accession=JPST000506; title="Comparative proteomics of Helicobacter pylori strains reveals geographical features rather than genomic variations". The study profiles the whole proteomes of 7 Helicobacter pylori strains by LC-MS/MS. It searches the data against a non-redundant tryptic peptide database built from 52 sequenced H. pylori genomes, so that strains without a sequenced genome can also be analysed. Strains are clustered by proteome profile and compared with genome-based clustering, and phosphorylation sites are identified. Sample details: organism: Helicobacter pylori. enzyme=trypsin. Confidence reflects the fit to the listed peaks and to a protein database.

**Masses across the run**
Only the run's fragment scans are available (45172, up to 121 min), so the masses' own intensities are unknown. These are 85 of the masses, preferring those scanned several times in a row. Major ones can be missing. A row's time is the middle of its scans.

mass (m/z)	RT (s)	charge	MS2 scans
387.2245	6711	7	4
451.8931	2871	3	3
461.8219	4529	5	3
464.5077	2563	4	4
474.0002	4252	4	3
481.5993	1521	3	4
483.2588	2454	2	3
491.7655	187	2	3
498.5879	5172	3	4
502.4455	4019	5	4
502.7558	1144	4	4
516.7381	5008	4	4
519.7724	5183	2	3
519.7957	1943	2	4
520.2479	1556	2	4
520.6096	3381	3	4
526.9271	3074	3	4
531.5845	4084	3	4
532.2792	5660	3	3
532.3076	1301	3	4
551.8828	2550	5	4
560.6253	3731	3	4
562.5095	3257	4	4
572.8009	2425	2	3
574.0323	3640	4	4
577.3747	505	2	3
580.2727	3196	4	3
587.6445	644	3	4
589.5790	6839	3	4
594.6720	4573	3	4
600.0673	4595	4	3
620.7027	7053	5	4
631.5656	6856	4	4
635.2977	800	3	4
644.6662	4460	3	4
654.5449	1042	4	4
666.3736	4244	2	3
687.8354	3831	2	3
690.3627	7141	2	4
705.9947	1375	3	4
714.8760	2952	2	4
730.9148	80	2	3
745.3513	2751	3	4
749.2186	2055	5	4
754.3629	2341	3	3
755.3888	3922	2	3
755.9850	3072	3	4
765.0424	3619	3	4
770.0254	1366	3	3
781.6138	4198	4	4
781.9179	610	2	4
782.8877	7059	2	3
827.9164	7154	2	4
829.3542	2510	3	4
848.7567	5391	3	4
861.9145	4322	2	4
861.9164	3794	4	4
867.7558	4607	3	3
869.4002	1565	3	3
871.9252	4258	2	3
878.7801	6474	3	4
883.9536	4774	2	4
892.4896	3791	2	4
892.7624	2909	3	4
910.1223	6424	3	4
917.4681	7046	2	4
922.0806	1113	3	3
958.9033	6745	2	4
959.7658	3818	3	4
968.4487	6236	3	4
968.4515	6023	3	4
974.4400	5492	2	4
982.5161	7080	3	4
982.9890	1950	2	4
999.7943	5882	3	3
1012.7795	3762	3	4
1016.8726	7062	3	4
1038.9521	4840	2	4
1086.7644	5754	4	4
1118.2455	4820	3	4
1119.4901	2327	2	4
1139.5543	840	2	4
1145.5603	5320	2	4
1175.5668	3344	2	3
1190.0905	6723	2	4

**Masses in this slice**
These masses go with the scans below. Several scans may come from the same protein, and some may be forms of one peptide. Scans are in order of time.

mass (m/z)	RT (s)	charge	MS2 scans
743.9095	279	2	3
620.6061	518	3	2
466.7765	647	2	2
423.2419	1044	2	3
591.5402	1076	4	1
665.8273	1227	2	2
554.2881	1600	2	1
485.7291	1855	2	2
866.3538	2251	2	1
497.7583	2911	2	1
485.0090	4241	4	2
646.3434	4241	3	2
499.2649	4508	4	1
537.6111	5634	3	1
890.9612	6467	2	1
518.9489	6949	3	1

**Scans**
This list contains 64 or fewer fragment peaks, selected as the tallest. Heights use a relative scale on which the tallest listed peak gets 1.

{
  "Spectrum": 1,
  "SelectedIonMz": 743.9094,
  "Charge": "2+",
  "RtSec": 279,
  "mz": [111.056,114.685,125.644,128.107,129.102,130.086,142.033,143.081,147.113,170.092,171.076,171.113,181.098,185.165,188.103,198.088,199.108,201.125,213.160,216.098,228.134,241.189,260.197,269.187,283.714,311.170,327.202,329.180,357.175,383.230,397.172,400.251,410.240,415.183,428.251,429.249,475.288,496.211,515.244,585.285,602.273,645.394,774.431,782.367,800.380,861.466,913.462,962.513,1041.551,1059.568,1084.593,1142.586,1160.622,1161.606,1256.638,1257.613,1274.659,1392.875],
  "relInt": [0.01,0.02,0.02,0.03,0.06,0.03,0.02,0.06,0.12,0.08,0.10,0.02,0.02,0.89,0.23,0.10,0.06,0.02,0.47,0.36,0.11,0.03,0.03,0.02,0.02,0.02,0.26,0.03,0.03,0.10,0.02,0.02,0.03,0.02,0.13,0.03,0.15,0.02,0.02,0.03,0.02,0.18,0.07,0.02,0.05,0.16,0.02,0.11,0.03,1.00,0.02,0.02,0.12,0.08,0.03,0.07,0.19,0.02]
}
Candidates, best first:
  VINTPTSEGISGAIK: 99%
Peak assignments: 129.10 y1-18; 130.09 y1-17; 147.11 y1; 171.11 int. GI; 181.10 int. TP-18; 185.17 a2; 188.10 int. NT-28; 198.09 int. NT-18; 199.11 int. TP; 201.13 int. IS; 213.16 b2; 216.10 int. NT; 228.13 int. IN; 260.20 y2; 311.17 int. INT-18; 327.20 b3; 329.18 int. INT; 410.24 b4-18; 415.18 int. PTSE; 428.25 b4; 475.29 y5; 585.29 int. PTSEGI; 645.39 y7; 774.43 y8; 861.47 y9; 962.51 y10; 1041.55 y11-18; 1059.57 y11; 1160.62 y12; 1256.64 y13-18; 1274.66 y13

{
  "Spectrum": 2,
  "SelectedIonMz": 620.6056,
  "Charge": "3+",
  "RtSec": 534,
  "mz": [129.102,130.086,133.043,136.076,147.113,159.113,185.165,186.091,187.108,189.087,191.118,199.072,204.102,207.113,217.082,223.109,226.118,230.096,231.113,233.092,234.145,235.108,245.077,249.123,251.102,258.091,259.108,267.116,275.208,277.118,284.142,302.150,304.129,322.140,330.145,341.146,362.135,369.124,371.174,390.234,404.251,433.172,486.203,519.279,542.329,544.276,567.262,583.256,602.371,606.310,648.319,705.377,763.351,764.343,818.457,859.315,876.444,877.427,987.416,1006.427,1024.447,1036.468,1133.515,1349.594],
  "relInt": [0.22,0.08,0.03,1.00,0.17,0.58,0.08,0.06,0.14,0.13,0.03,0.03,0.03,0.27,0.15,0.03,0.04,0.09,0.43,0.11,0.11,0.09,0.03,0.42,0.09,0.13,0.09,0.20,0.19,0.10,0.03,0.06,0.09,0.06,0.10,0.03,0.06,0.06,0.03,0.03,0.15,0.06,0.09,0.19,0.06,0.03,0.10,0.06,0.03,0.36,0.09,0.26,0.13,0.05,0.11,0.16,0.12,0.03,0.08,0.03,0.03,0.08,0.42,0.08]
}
Candidates, best first:
  EFAYSEPC(cam)LDEEDKK: 99%
Peak assignments: 129.10 y1-18; 130.09 y1-17; 133.04 imm. C(cam); 136.08 imm. Y; 147.11 y1; 187.11 y3-17(2+); 189.09 int. SE-28; 199.07 int. SE-18; 207.11 int. AY-28; 217.08 int. SE; 223.11 int. YS-28; 230.10 int. PC(cam)-28; 233.09 int. YS-18; 235.11 int. AY; 245.08 int. DE; 249.12 a2; 251.10 int. YS; 258.09 int. PC(cam); 259.11 b2-18; 275.21 y2; 277.12 b2; 304.13 int. AYS-18; 322.14 int. AYS; 330.15 b3-18; 371.17 int. PC(cam)L; 390.23 y3; 486.20 int. PC(cam)LD; 519.28 y4; 567.26 y9(2+); 648.32 y5; 763.35 y6; 876.44 y7; 1036.47 y8; 1133.52 y9; 1349.59 y11

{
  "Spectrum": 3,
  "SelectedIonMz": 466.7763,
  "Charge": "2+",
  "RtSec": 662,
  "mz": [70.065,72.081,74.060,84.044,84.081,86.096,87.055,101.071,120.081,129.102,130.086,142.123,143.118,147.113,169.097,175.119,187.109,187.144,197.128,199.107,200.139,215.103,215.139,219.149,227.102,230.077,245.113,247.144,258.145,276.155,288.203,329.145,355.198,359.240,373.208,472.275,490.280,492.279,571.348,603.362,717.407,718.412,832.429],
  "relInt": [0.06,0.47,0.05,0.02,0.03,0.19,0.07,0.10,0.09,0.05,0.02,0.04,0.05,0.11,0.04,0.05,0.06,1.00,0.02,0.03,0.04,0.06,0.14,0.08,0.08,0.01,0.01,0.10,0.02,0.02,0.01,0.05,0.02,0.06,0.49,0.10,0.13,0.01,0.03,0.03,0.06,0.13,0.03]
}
Candidates, best first:
  TIFVVPEK: 99%
Peak assignments: 70.07 imm. P; 72.08 imm. V; 74.06 a1; 84.04 imm. E-18; 84.08 imm. K-17; 86.10 imm. L/I; 120.08 imm. F; 129.10 y1-18; 130.09 y1-17; 147.11 y1; 187.14 a2; 197.13 b2-18; 199.11 int. PE-28; 215.14 b2; 219.15 int. FV-28; 227.10 int. PE; 247.14 int. FV; 258.15 y2-18; 276.16 y2; 355.20 y3-18; 373.21 y3; 472.28 y4; 571.35 y5; 718.41 y6
Another precursor seems to contribute: VDNIMALR [z=2] - 175.12 y1; 215.10 b2; 288.20 y2; 329.15 b3; 359.24 y3; 490.28 y4; 603.36 y5; 717.41 y6; 832.43 y7

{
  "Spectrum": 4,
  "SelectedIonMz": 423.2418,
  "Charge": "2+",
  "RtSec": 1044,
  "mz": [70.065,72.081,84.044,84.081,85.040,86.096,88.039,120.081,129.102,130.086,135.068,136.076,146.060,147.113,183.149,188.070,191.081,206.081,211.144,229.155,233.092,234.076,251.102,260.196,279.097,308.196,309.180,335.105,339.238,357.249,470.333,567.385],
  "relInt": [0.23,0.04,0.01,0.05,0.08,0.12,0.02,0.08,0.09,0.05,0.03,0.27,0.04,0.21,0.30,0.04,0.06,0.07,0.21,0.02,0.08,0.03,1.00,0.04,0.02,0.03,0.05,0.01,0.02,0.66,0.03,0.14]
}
Candidates, best first:
  DYPIPLK: 70%
  DYPIPIK: 30%
The sequence fits with Ile and with Leu.
Peak assignments, assuming the first: 70.07 imm. P; 84.08 imm. K-17; 86.10 imm. L/I; 88.04 a1; 129.10 y1-18; 130.09 y1-17; 136.08 imm. Y; 147.11 y1; 183.15 int. PI-28; 211.14 int. PI; 251.10 a2; 260.20 y2; 279.10 b2; 308.20 int. PIP; 339.24 y3-18; 357.25 y3; 470.33 y4; 567.39 y5

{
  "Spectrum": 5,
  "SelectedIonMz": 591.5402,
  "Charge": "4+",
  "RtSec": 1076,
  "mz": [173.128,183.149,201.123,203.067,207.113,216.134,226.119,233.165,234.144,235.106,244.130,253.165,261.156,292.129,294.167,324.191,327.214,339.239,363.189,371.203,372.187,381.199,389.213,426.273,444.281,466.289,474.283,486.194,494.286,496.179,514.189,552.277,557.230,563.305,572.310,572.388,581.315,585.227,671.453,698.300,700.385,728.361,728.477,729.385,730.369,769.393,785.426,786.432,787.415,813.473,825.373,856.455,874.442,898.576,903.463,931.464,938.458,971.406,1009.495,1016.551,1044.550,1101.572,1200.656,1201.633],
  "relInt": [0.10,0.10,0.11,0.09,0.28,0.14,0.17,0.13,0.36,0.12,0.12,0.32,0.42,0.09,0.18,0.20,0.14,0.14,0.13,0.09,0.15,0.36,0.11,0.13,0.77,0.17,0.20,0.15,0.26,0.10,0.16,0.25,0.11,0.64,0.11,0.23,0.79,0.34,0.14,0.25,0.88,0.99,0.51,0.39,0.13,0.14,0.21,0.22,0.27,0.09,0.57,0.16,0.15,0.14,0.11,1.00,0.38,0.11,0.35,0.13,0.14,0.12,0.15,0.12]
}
Candidates, best first:
  RHSLSFLSDSSHALGSEYQNK: 99%
Peak assignments: 244.13 y2-17; 261.16 y2; 294.17 b2; 363.19 b3-18; 371.20 y3-18; 372.19 y3-17; 381.20 b3; 389.21 y3; 466.29 a4; 494.29 b4; 552.28 y4; 563.31 b5-18; 581.32 b5; 825.37 y7; 938.46 y8; 1009.50 y9

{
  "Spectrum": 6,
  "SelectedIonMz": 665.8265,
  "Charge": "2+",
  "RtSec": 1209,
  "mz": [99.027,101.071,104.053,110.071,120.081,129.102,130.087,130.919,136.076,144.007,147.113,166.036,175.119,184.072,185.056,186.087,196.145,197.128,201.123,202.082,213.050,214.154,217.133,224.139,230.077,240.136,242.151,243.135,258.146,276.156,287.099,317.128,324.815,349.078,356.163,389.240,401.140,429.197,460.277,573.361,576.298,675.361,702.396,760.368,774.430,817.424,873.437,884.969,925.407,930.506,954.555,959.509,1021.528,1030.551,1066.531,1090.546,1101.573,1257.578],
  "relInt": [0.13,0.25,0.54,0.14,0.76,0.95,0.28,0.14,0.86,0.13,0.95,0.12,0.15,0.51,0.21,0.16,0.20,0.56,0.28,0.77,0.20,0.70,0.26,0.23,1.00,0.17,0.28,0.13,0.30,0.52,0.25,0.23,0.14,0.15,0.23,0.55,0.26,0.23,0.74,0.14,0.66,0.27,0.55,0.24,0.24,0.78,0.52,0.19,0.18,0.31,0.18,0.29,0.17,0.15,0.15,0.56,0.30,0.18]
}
Candidates, best first:
  NDGNIDELALEK: 99%
Peak assignments: 129.10 y1-18; 130.09 y1-17; 147.11 y1; 202.08 a2; 213.05 b2-17; 230.08 b2; 258.15 y2-18; 276.16 y2; 287.10 b3; 389.24 y3; 401.14 b4; 429.20 int. DELA; 460.28 y4; 573.36 y5; 702.40 y6; 817.42 y7; 930.51 y8; 1101.57 y10

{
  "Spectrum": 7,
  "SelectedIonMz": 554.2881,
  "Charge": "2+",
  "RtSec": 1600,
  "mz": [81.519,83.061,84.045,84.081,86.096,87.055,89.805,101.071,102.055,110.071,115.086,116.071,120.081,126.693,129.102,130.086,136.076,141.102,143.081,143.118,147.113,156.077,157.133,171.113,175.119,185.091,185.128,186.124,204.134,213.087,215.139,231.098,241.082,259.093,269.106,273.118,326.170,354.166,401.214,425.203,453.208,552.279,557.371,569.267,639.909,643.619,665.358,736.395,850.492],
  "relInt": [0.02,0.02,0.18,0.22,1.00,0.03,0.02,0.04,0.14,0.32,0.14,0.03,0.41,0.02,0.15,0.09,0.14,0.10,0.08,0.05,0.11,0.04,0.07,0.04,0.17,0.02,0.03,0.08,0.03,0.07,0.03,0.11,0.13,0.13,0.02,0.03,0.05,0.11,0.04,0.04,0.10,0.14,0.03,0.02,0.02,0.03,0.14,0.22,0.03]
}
Candidates, best first:
  EEIALVYDR: 99%
Peak assignments: 84.05 imm. E-18; 86.10 imm. L/I; 102.06 a1; 136.08 imm. Y; 157.13 int. IA-28; 175.12 y1; 185.13 int. IA; 231.10 a2; 241.08 b2-18; 259.09 b2; 273.12 y2-17; 354.17 b3-18; 425.20 b4-18; 453.21 y3; 552.28 y4; 665.36 y5; 736.40 y6

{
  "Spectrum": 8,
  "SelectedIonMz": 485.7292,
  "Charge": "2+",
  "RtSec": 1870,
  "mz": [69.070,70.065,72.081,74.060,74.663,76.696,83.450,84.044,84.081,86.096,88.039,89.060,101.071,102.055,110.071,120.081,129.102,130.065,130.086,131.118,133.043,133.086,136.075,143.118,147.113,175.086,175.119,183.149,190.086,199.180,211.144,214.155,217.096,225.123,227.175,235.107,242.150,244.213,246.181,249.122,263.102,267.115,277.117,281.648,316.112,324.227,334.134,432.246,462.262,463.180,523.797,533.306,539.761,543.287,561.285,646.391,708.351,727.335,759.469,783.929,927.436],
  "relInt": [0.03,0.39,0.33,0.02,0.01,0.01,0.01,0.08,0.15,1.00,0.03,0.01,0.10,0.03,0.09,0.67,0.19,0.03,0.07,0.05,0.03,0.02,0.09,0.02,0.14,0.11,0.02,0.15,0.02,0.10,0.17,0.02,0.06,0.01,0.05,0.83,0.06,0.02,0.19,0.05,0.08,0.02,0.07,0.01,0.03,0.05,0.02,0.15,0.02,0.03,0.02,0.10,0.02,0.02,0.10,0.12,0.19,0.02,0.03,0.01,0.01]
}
Candidates, best first:
  DFFEGEVK: 85%
Peak assignments: 72.08 imm. V; 84.04 imm. E-18; 84.08 imm. K-17; 88.04 a1; 102.06 imm. E; 120.08 imm. F; 129.10 y1-18; 130.09 y1-17; 147.11 y1; 235.11 a2; 246.18 y2; 249.12 int. FE-28; 263.10 b2; 277.12 int. FE; 316.11 int. EGE; 432.25 y4; 463.18 int. FEGE; 561.29 y5; 708.35 y6

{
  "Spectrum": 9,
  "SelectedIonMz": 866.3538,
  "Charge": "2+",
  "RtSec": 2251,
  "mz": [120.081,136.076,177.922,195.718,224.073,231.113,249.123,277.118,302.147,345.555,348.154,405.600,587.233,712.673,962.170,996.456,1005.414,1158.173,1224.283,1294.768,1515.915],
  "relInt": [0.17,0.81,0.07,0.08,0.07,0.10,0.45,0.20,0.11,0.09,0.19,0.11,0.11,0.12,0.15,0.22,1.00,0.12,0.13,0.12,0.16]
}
Candidates, best first:
  EFAYSEPC(cam)LDEEDK: 60%
Peak assignments: 120.08 imm. F; 136.08 imm. Y; 249.12 a2; 277.12 b2; 348.15 b3; 1005.41 y8

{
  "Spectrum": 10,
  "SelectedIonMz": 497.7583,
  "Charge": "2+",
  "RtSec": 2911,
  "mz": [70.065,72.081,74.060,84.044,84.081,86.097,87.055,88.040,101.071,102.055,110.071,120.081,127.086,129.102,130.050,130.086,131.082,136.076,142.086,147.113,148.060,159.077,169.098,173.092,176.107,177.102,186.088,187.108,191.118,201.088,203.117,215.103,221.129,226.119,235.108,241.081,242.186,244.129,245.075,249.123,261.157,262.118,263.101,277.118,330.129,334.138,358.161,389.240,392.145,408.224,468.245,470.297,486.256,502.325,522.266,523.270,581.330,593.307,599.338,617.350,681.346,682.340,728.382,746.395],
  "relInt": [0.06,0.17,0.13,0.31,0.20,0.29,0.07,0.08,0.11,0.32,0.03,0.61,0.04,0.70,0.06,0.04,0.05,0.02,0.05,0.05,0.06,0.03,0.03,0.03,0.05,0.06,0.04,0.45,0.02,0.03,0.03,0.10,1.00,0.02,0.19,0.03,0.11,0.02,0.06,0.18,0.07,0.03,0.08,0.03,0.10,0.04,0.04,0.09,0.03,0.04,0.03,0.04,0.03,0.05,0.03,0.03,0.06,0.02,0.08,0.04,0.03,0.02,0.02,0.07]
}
Candidates, best first:
  TFEDLKIE: 99%
Peak assignments: 74.06 a1; 84.04 imm. E-18; 84.08 imm. K-17; 86.10 imm. L/I; 88.04 imm. D; 102.06 imm. E; 120.08 imm. F; 130.05 y1-18; 148.06 y1; 221.13 a2; 249.12 b2; 358.16 int. EDL; 389.24 y3; 392.15 int. FED; 470.30 int. DLKI; 486.26 int. EDLK; 502.33 y4; 599.34 y5-18; 617.35 y5; 728.38 y6-18; 746.40 y6

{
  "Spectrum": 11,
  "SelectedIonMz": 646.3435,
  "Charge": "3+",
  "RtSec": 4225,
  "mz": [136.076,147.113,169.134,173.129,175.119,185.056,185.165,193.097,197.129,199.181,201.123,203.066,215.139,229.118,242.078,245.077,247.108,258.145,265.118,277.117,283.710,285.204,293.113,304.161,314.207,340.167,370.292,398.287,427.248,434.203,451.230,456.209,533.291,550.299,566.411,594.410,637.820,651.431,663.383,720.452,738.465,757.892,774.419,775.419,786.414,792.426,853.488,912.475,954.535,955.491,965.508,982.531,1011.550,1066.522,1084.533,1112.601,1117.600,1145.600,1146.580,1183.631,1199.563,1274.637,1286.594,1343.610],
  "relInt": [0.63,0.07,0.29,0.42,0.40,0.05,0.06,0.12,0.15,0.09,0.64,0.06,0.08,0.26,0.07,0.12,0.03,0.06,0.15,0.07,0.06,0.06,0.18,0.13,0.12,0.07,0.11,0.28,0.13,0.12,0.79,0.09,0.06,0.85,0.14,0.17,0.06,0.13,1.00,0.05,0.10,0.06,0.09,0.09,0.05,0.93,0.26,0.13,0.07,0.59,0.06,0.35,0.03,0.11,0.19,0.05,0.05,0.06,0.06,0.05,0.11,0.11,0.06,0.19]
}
Candidates, best first:
  RKLPVGSDEYELVFER: 99%
Peak assignments: 136.08 imm. Y; 169.13 int. PV-28; 175.12 y1; 185.06 int. SD-18; 197.13 int. PV; 203.07 int. SD; 245.08 int. DE; 265.12 int. EY-28; 277.12 int. FE; 285.20 b2; 293.11 int. EY; 304.16 y2; 370.29 a3; 398.29 b3; 427.25 b8(2+); 434.20 y3-17; 451.23 y3; 456.21 int. PVGSD; 550.30 y4; 566.41 a5; 594.41 b5; 637.82 b11(2+); 651.43 b6; 663.38 y5; 720.45 b7-18; 738.47 b7; 774.42 y6-18; 775.42 y6-18 iso1; 792.43 y6; 853.49 b8; 954.54 a9; 955.49 y7; 965.51 b9-17; 982.53 b9; 1066.52 y8-18; 1084.53 y8; 1117.60 a10; 1145.60 b10; 1199.56 y9; 1274.64 b11; 1286.59 y10; 1343.61 y11

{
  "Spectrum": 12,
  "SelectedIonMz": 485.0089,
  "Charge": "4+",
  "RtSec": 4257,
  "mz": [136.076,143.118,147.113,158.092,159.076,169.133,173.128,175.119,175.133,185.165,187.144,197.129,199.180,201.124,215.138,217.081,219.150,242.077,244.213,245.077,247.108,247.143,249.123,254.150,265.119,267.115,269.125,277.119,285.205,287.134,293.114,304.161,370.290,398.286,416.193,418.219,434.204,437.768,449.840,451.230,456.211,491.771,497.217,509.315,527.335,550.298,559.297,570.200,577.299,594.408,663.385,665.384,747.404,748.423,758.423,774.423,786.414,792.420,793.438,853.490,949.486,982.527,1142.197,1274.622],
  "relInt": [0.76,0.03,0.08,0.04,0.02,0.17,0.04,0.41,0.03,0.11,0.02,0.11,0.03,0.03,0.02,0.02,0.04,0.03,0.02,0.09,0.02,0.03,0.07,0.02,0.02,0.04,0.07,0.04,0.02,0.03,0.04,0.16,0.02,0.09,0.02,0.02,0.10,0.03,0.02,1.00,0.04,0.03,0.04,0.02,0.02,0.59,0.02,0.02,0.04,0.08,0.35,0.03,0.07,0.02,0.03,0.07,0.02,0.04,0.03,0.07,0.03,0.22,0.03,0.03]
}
The same neutral mass as scan 11, in a different charge state. Shared peaks include scan 11's b9, b11, y1, y2, y3, y4, y5 and y6.
Candidates, best first:
  RKLPVGSDEYELVFER: 99%
Peak assignments: 136.08 imm. Y; 158.09 y1-17; 169.13 int. PV-28; 175.12 y1; 197.13 int. PV; 217.08 int. DE-28; 219.15 int. VF-28; 245.08 int. DE; 247.14 int. VF; 249.12 int. FE-28; 254.15 int. PVG; 265.12 int. EY-28; 277.12 int. FE; 285.21 b2; 287.13 y2-17; 293.11 int. EY; 304.16 y2; 370.29 a3; 398.29 b3; 434.20 y3-17; 451.23 y3; 456.21 int. PVGSD; 491.77 b9(2+); 550.30 y4; 594.41 b5; 663.39 y5; 774.42 y6-18; 792.42 y6; 853.49 b8; 982.53 b9; 1274.62 b11

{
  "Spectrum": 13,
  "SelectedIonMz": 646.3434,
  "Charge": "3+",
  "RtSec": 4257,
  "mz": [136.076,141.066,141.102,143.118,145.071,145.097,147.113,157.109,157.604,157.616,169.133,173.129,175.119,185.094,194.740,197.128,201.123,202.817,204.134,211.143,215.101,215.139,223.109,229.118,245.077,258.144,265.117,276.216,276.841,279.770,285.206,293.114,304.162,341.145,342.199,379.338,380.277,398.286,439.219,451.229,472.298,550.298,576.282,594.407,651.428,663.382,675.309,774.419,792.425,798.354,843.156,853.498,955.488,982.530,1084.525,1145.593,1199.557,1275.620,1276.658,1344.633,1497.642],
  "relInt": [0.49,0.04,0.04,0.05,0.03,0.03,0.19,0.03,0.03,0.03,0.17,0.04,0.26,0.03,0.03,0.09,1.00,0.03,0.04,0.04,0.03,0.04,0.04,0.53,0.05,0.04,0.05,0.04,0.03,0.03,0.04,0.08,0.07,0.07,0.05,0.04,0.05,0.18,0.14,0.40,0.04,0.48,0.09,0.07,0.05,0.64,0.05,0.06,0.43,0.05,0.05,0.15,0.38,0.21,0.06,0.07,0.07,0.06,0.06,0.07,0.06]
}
Same precursor as scan 11. Shared peaks include scan 11's y2, y3, y4, y5, y6, y7, y8 and y9.
Candidates, best first:
  RKLPVGSDEYELVFER: 99%
Peak assignments: 136.08 imm. Y; 157.11 y1-18; 169.13 int. PV-28; 175.12 y1; 197.13 int. PV; 211.14 int. LP; 245.08 int. DE; 265.12 int. EY-28; 285.21 b2; 293.11 int. EY; 304.16 y2; 342.20 int. ELV; 380.28 b3-18; 398.29 b3; 451.23 y3; 550.30 y4; 594.41 b5; 651.43 b6; 663.38 y5; 774.42 y6-18; 792.43 y6; 955.49 y7; 982.53 b9; 1084.53 y8; 1145.59 b10; 1199.56 y9

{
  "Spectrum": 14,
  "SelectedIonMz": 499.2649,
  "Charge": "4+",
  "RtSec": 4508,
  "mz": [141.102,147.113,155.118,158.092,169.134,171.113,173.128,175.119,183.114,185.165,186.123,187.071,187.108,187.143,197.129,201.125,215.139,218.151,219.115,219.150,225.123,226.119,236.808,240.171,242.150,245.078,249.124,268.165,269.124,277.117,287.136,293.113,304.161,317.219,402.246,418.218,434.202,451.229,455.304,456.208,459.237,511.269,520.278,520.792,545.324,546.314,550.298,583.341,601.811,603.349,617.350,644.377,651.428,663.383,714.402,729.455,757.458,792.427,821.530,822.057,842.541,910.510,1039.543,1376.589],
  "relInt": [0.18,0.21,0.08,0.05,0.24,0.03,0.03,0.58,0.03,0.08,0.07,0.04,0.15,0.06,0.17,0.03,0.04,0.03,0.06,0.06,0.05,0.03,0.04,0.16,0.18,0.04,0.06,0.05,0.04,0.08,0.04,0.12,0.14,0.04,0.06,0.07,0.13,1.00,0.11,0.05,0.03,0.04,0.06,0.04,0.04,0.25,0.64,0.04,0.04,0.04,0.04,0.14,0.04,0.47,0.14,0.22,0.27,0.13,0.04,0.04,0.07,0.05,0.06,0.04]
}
Against scan 11, the neutral mass is about 57.02 Da heavier. Recurring here: scan 11's y1, y2, y3, y4, y5 and y6. Shifted by that mass: scan 11's b3 to 455.30, b5 to 651.43, b8 to 910.51, b9 to 1039.54.
Candidates, best first:
  (cam)-RKLPVGSDEYELVFER: 60%
  RK(cam)LPVGSDEYELVFER: 10%
The fragments leave the site open.
Peak assignments, assuming the first: 158.09 y1-17; 169.13 int. PV-28; 175.12 y1; 197.13 int. PV; 219.15 b3-18(2+); 226.12 y3(2+); 245.08 int. DE; 249.12 int. FE-28; 277.12 int. FE; 287.14 y2-17; 293.11 int. EY; 304.16 y2; 434.20 y3-17; 451.23 y3; 455.30 b3; 456.21 int. PVGSD; 511.27 b9-18(2+); 520.28 b9(2+); 550.30 y4; 601.81 b10(2+); 651.43 b5; 663.38 y5; 792.43 y6; 910.51 b8; 1039.54 b9

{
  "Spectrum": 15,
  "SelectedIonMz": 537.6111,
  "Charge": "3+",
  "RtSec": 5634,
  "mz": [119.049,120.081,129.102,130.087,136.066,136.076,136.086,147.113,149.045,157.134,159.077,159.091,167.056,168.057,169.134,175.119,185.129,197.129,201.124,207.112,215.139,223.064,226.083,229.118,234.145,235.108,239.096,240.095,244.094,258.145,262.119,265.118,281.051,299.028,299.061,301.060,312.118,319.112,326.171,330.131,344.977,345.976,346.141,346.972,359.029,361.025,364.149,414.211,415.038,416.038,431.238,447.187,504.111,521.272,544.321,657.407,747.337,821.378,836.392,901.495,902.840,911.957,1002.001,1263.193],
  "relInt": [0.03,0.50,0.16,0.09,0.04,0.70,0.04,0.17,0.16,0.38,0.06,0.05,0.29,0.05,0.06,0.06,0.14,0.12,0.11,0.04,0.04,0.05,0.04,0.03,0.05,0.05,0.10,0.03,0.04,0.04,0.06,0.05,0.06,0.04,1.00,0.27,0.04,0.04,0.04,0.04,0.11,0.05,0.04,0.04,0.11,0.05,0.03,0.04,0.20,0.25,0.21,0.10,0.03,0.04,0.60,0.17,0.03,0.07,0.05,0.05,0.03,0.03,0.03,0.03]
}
Candidates, best first:
  AIEYAYNEILQQR: 90%
Peak assignments: 136.08 imm. Y; 157.13 a2; 175.12 y1; 185.13 b2; 346.14 int. EYA-18; 364.15 int. EYA; 414.21 y3-17; 431.24 y3; 544.32 y4; 657.41 y5

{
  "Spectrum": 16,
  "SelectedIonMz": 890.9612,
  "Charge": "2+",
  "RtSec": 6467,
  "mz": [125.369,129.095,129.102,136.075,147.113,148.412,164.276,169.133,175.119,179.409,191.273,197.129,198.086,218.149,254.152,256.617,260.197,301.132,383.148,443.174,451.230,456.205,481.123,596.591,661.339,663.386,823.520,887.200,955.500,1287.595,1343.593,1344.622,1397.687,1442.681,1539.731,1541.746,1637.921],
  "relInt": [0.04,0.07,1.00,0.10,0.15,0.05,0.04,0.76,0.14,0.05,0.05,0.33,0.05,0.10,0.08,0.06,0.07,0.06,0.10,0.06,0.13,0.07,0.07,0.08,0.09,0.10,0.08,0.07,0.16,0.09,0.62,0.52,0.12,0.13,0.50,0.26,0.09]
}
Against scan 12, this peptide measures about 156.10 Da lighter. The peaks in common include that scan's y1, y3 and y5.
Candidates, best first:
  KLPVGSDEYELVFER: 99%
Peak assignments: 136.08 imm. Y; 175.12 y1; 254.15 int. PVG; 451.23 y3; 663.39 y5; 1442.68 y12; 1539.73 y13

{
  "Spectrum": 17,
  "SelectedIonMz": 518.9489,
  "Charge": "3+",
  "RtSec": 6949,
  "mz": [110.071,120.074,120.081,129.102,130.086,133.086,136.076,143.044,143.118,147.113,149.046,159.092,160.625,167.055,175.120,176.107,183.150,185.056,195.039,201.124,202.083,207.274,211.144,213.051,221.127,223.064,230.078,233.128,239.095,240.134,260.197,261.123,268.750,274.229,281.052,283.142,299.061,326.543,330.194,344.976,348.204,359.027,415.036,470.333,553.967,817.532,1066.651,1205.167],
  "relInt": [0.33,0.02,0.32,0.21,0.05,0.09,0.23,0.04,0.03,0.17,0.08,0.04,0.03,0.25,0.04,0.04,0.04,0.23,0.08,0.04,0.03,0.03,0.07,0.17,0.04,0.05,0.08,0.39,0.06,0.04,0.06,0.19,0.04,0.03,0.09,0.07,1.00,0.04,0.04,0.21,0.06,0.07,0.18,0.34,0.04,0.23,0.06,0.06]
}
Candidates, best first:
  DNPYFTPLHPLLK: 90%
Peak assignments: 110.07 imm. H; 120.08 imm. F; 129.10 y1-18; 130.09 y1-17; 136.08 imm. Y; 147.11 y1; 202.08 a2; 213.05 b2-17; 230.08 b2; 260.20 y2; 348.20 int. PLH; 470.33 y4; 817.53 y7

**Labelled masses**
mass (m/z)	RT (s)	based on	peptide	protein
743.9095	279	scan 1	VINTPTSEGISGAIK	cysM
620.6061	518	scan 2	EFAYSEPC(cam)LDEEDKK	pseC
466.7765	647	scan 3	TIFVVPEK	cysM
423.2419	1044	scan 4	DYPIPLK (I or L uncertain)	a variant or close relative of cysM
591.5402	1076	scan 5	RHSLSFLSDSSHALGSEYQNK	pseC
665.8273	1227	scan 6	NDGNIDELALEK	pseC
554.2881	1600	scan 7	EEIALVYDR	pseC
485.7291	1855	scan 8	DFFEGEVK	pseC
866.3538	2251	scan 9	EFAYSEPC(cam)LDEEDK (uncertain)	pseC, if the peptide is right
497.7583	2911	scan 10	TFEDLKIE	pseC
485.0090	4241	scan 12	RKLPVGSDEYELVFER	Competence protein (A0A024C9F8)
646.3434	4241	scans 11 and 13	RKLPVGSDEYELVFER	Competence protein (A0A024C9F8)
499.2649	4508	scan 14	(cam)-RKLPVGSDEYELVFER (uncertain)	Competence protein (A0A024C9F8), if the peptide is right
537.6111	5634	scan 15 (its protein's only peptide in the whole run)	AIEYAYNEILQQR	bioV (rests on one peptide)
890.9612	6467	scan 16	KLPVGSDEYELVFER	Competence protein (A0A024C9F8)
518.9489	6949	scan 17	DNPYFTPLHPLLK	pseC

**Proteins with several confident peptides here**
- Scans 1, 3 and 4: 3 peptides of Cysteine synthase (cysM, P56067) or of its close relatives.
- Scans 2, 5, 6, 7, 8, 10 and 17: 7 peptides of UDP-4-amino-4,6-dideoxy-N-acetyl-beta-L-altrosamine transaminase (pseC, A0AAE7P6J8). These scans cover residues 3-17, 105-116, 146-166, 216-223, 254-262, 266-278 and 368-375 of its 375 residues. Scan 9 may belong here too.
- Scans 11, 12, 13 and 16: 2 peptides of Competence protein (AA973_05590, A0A024C9F8). These scans cover residues 156-171 of its 183 residues. Scan 14 may belong here too.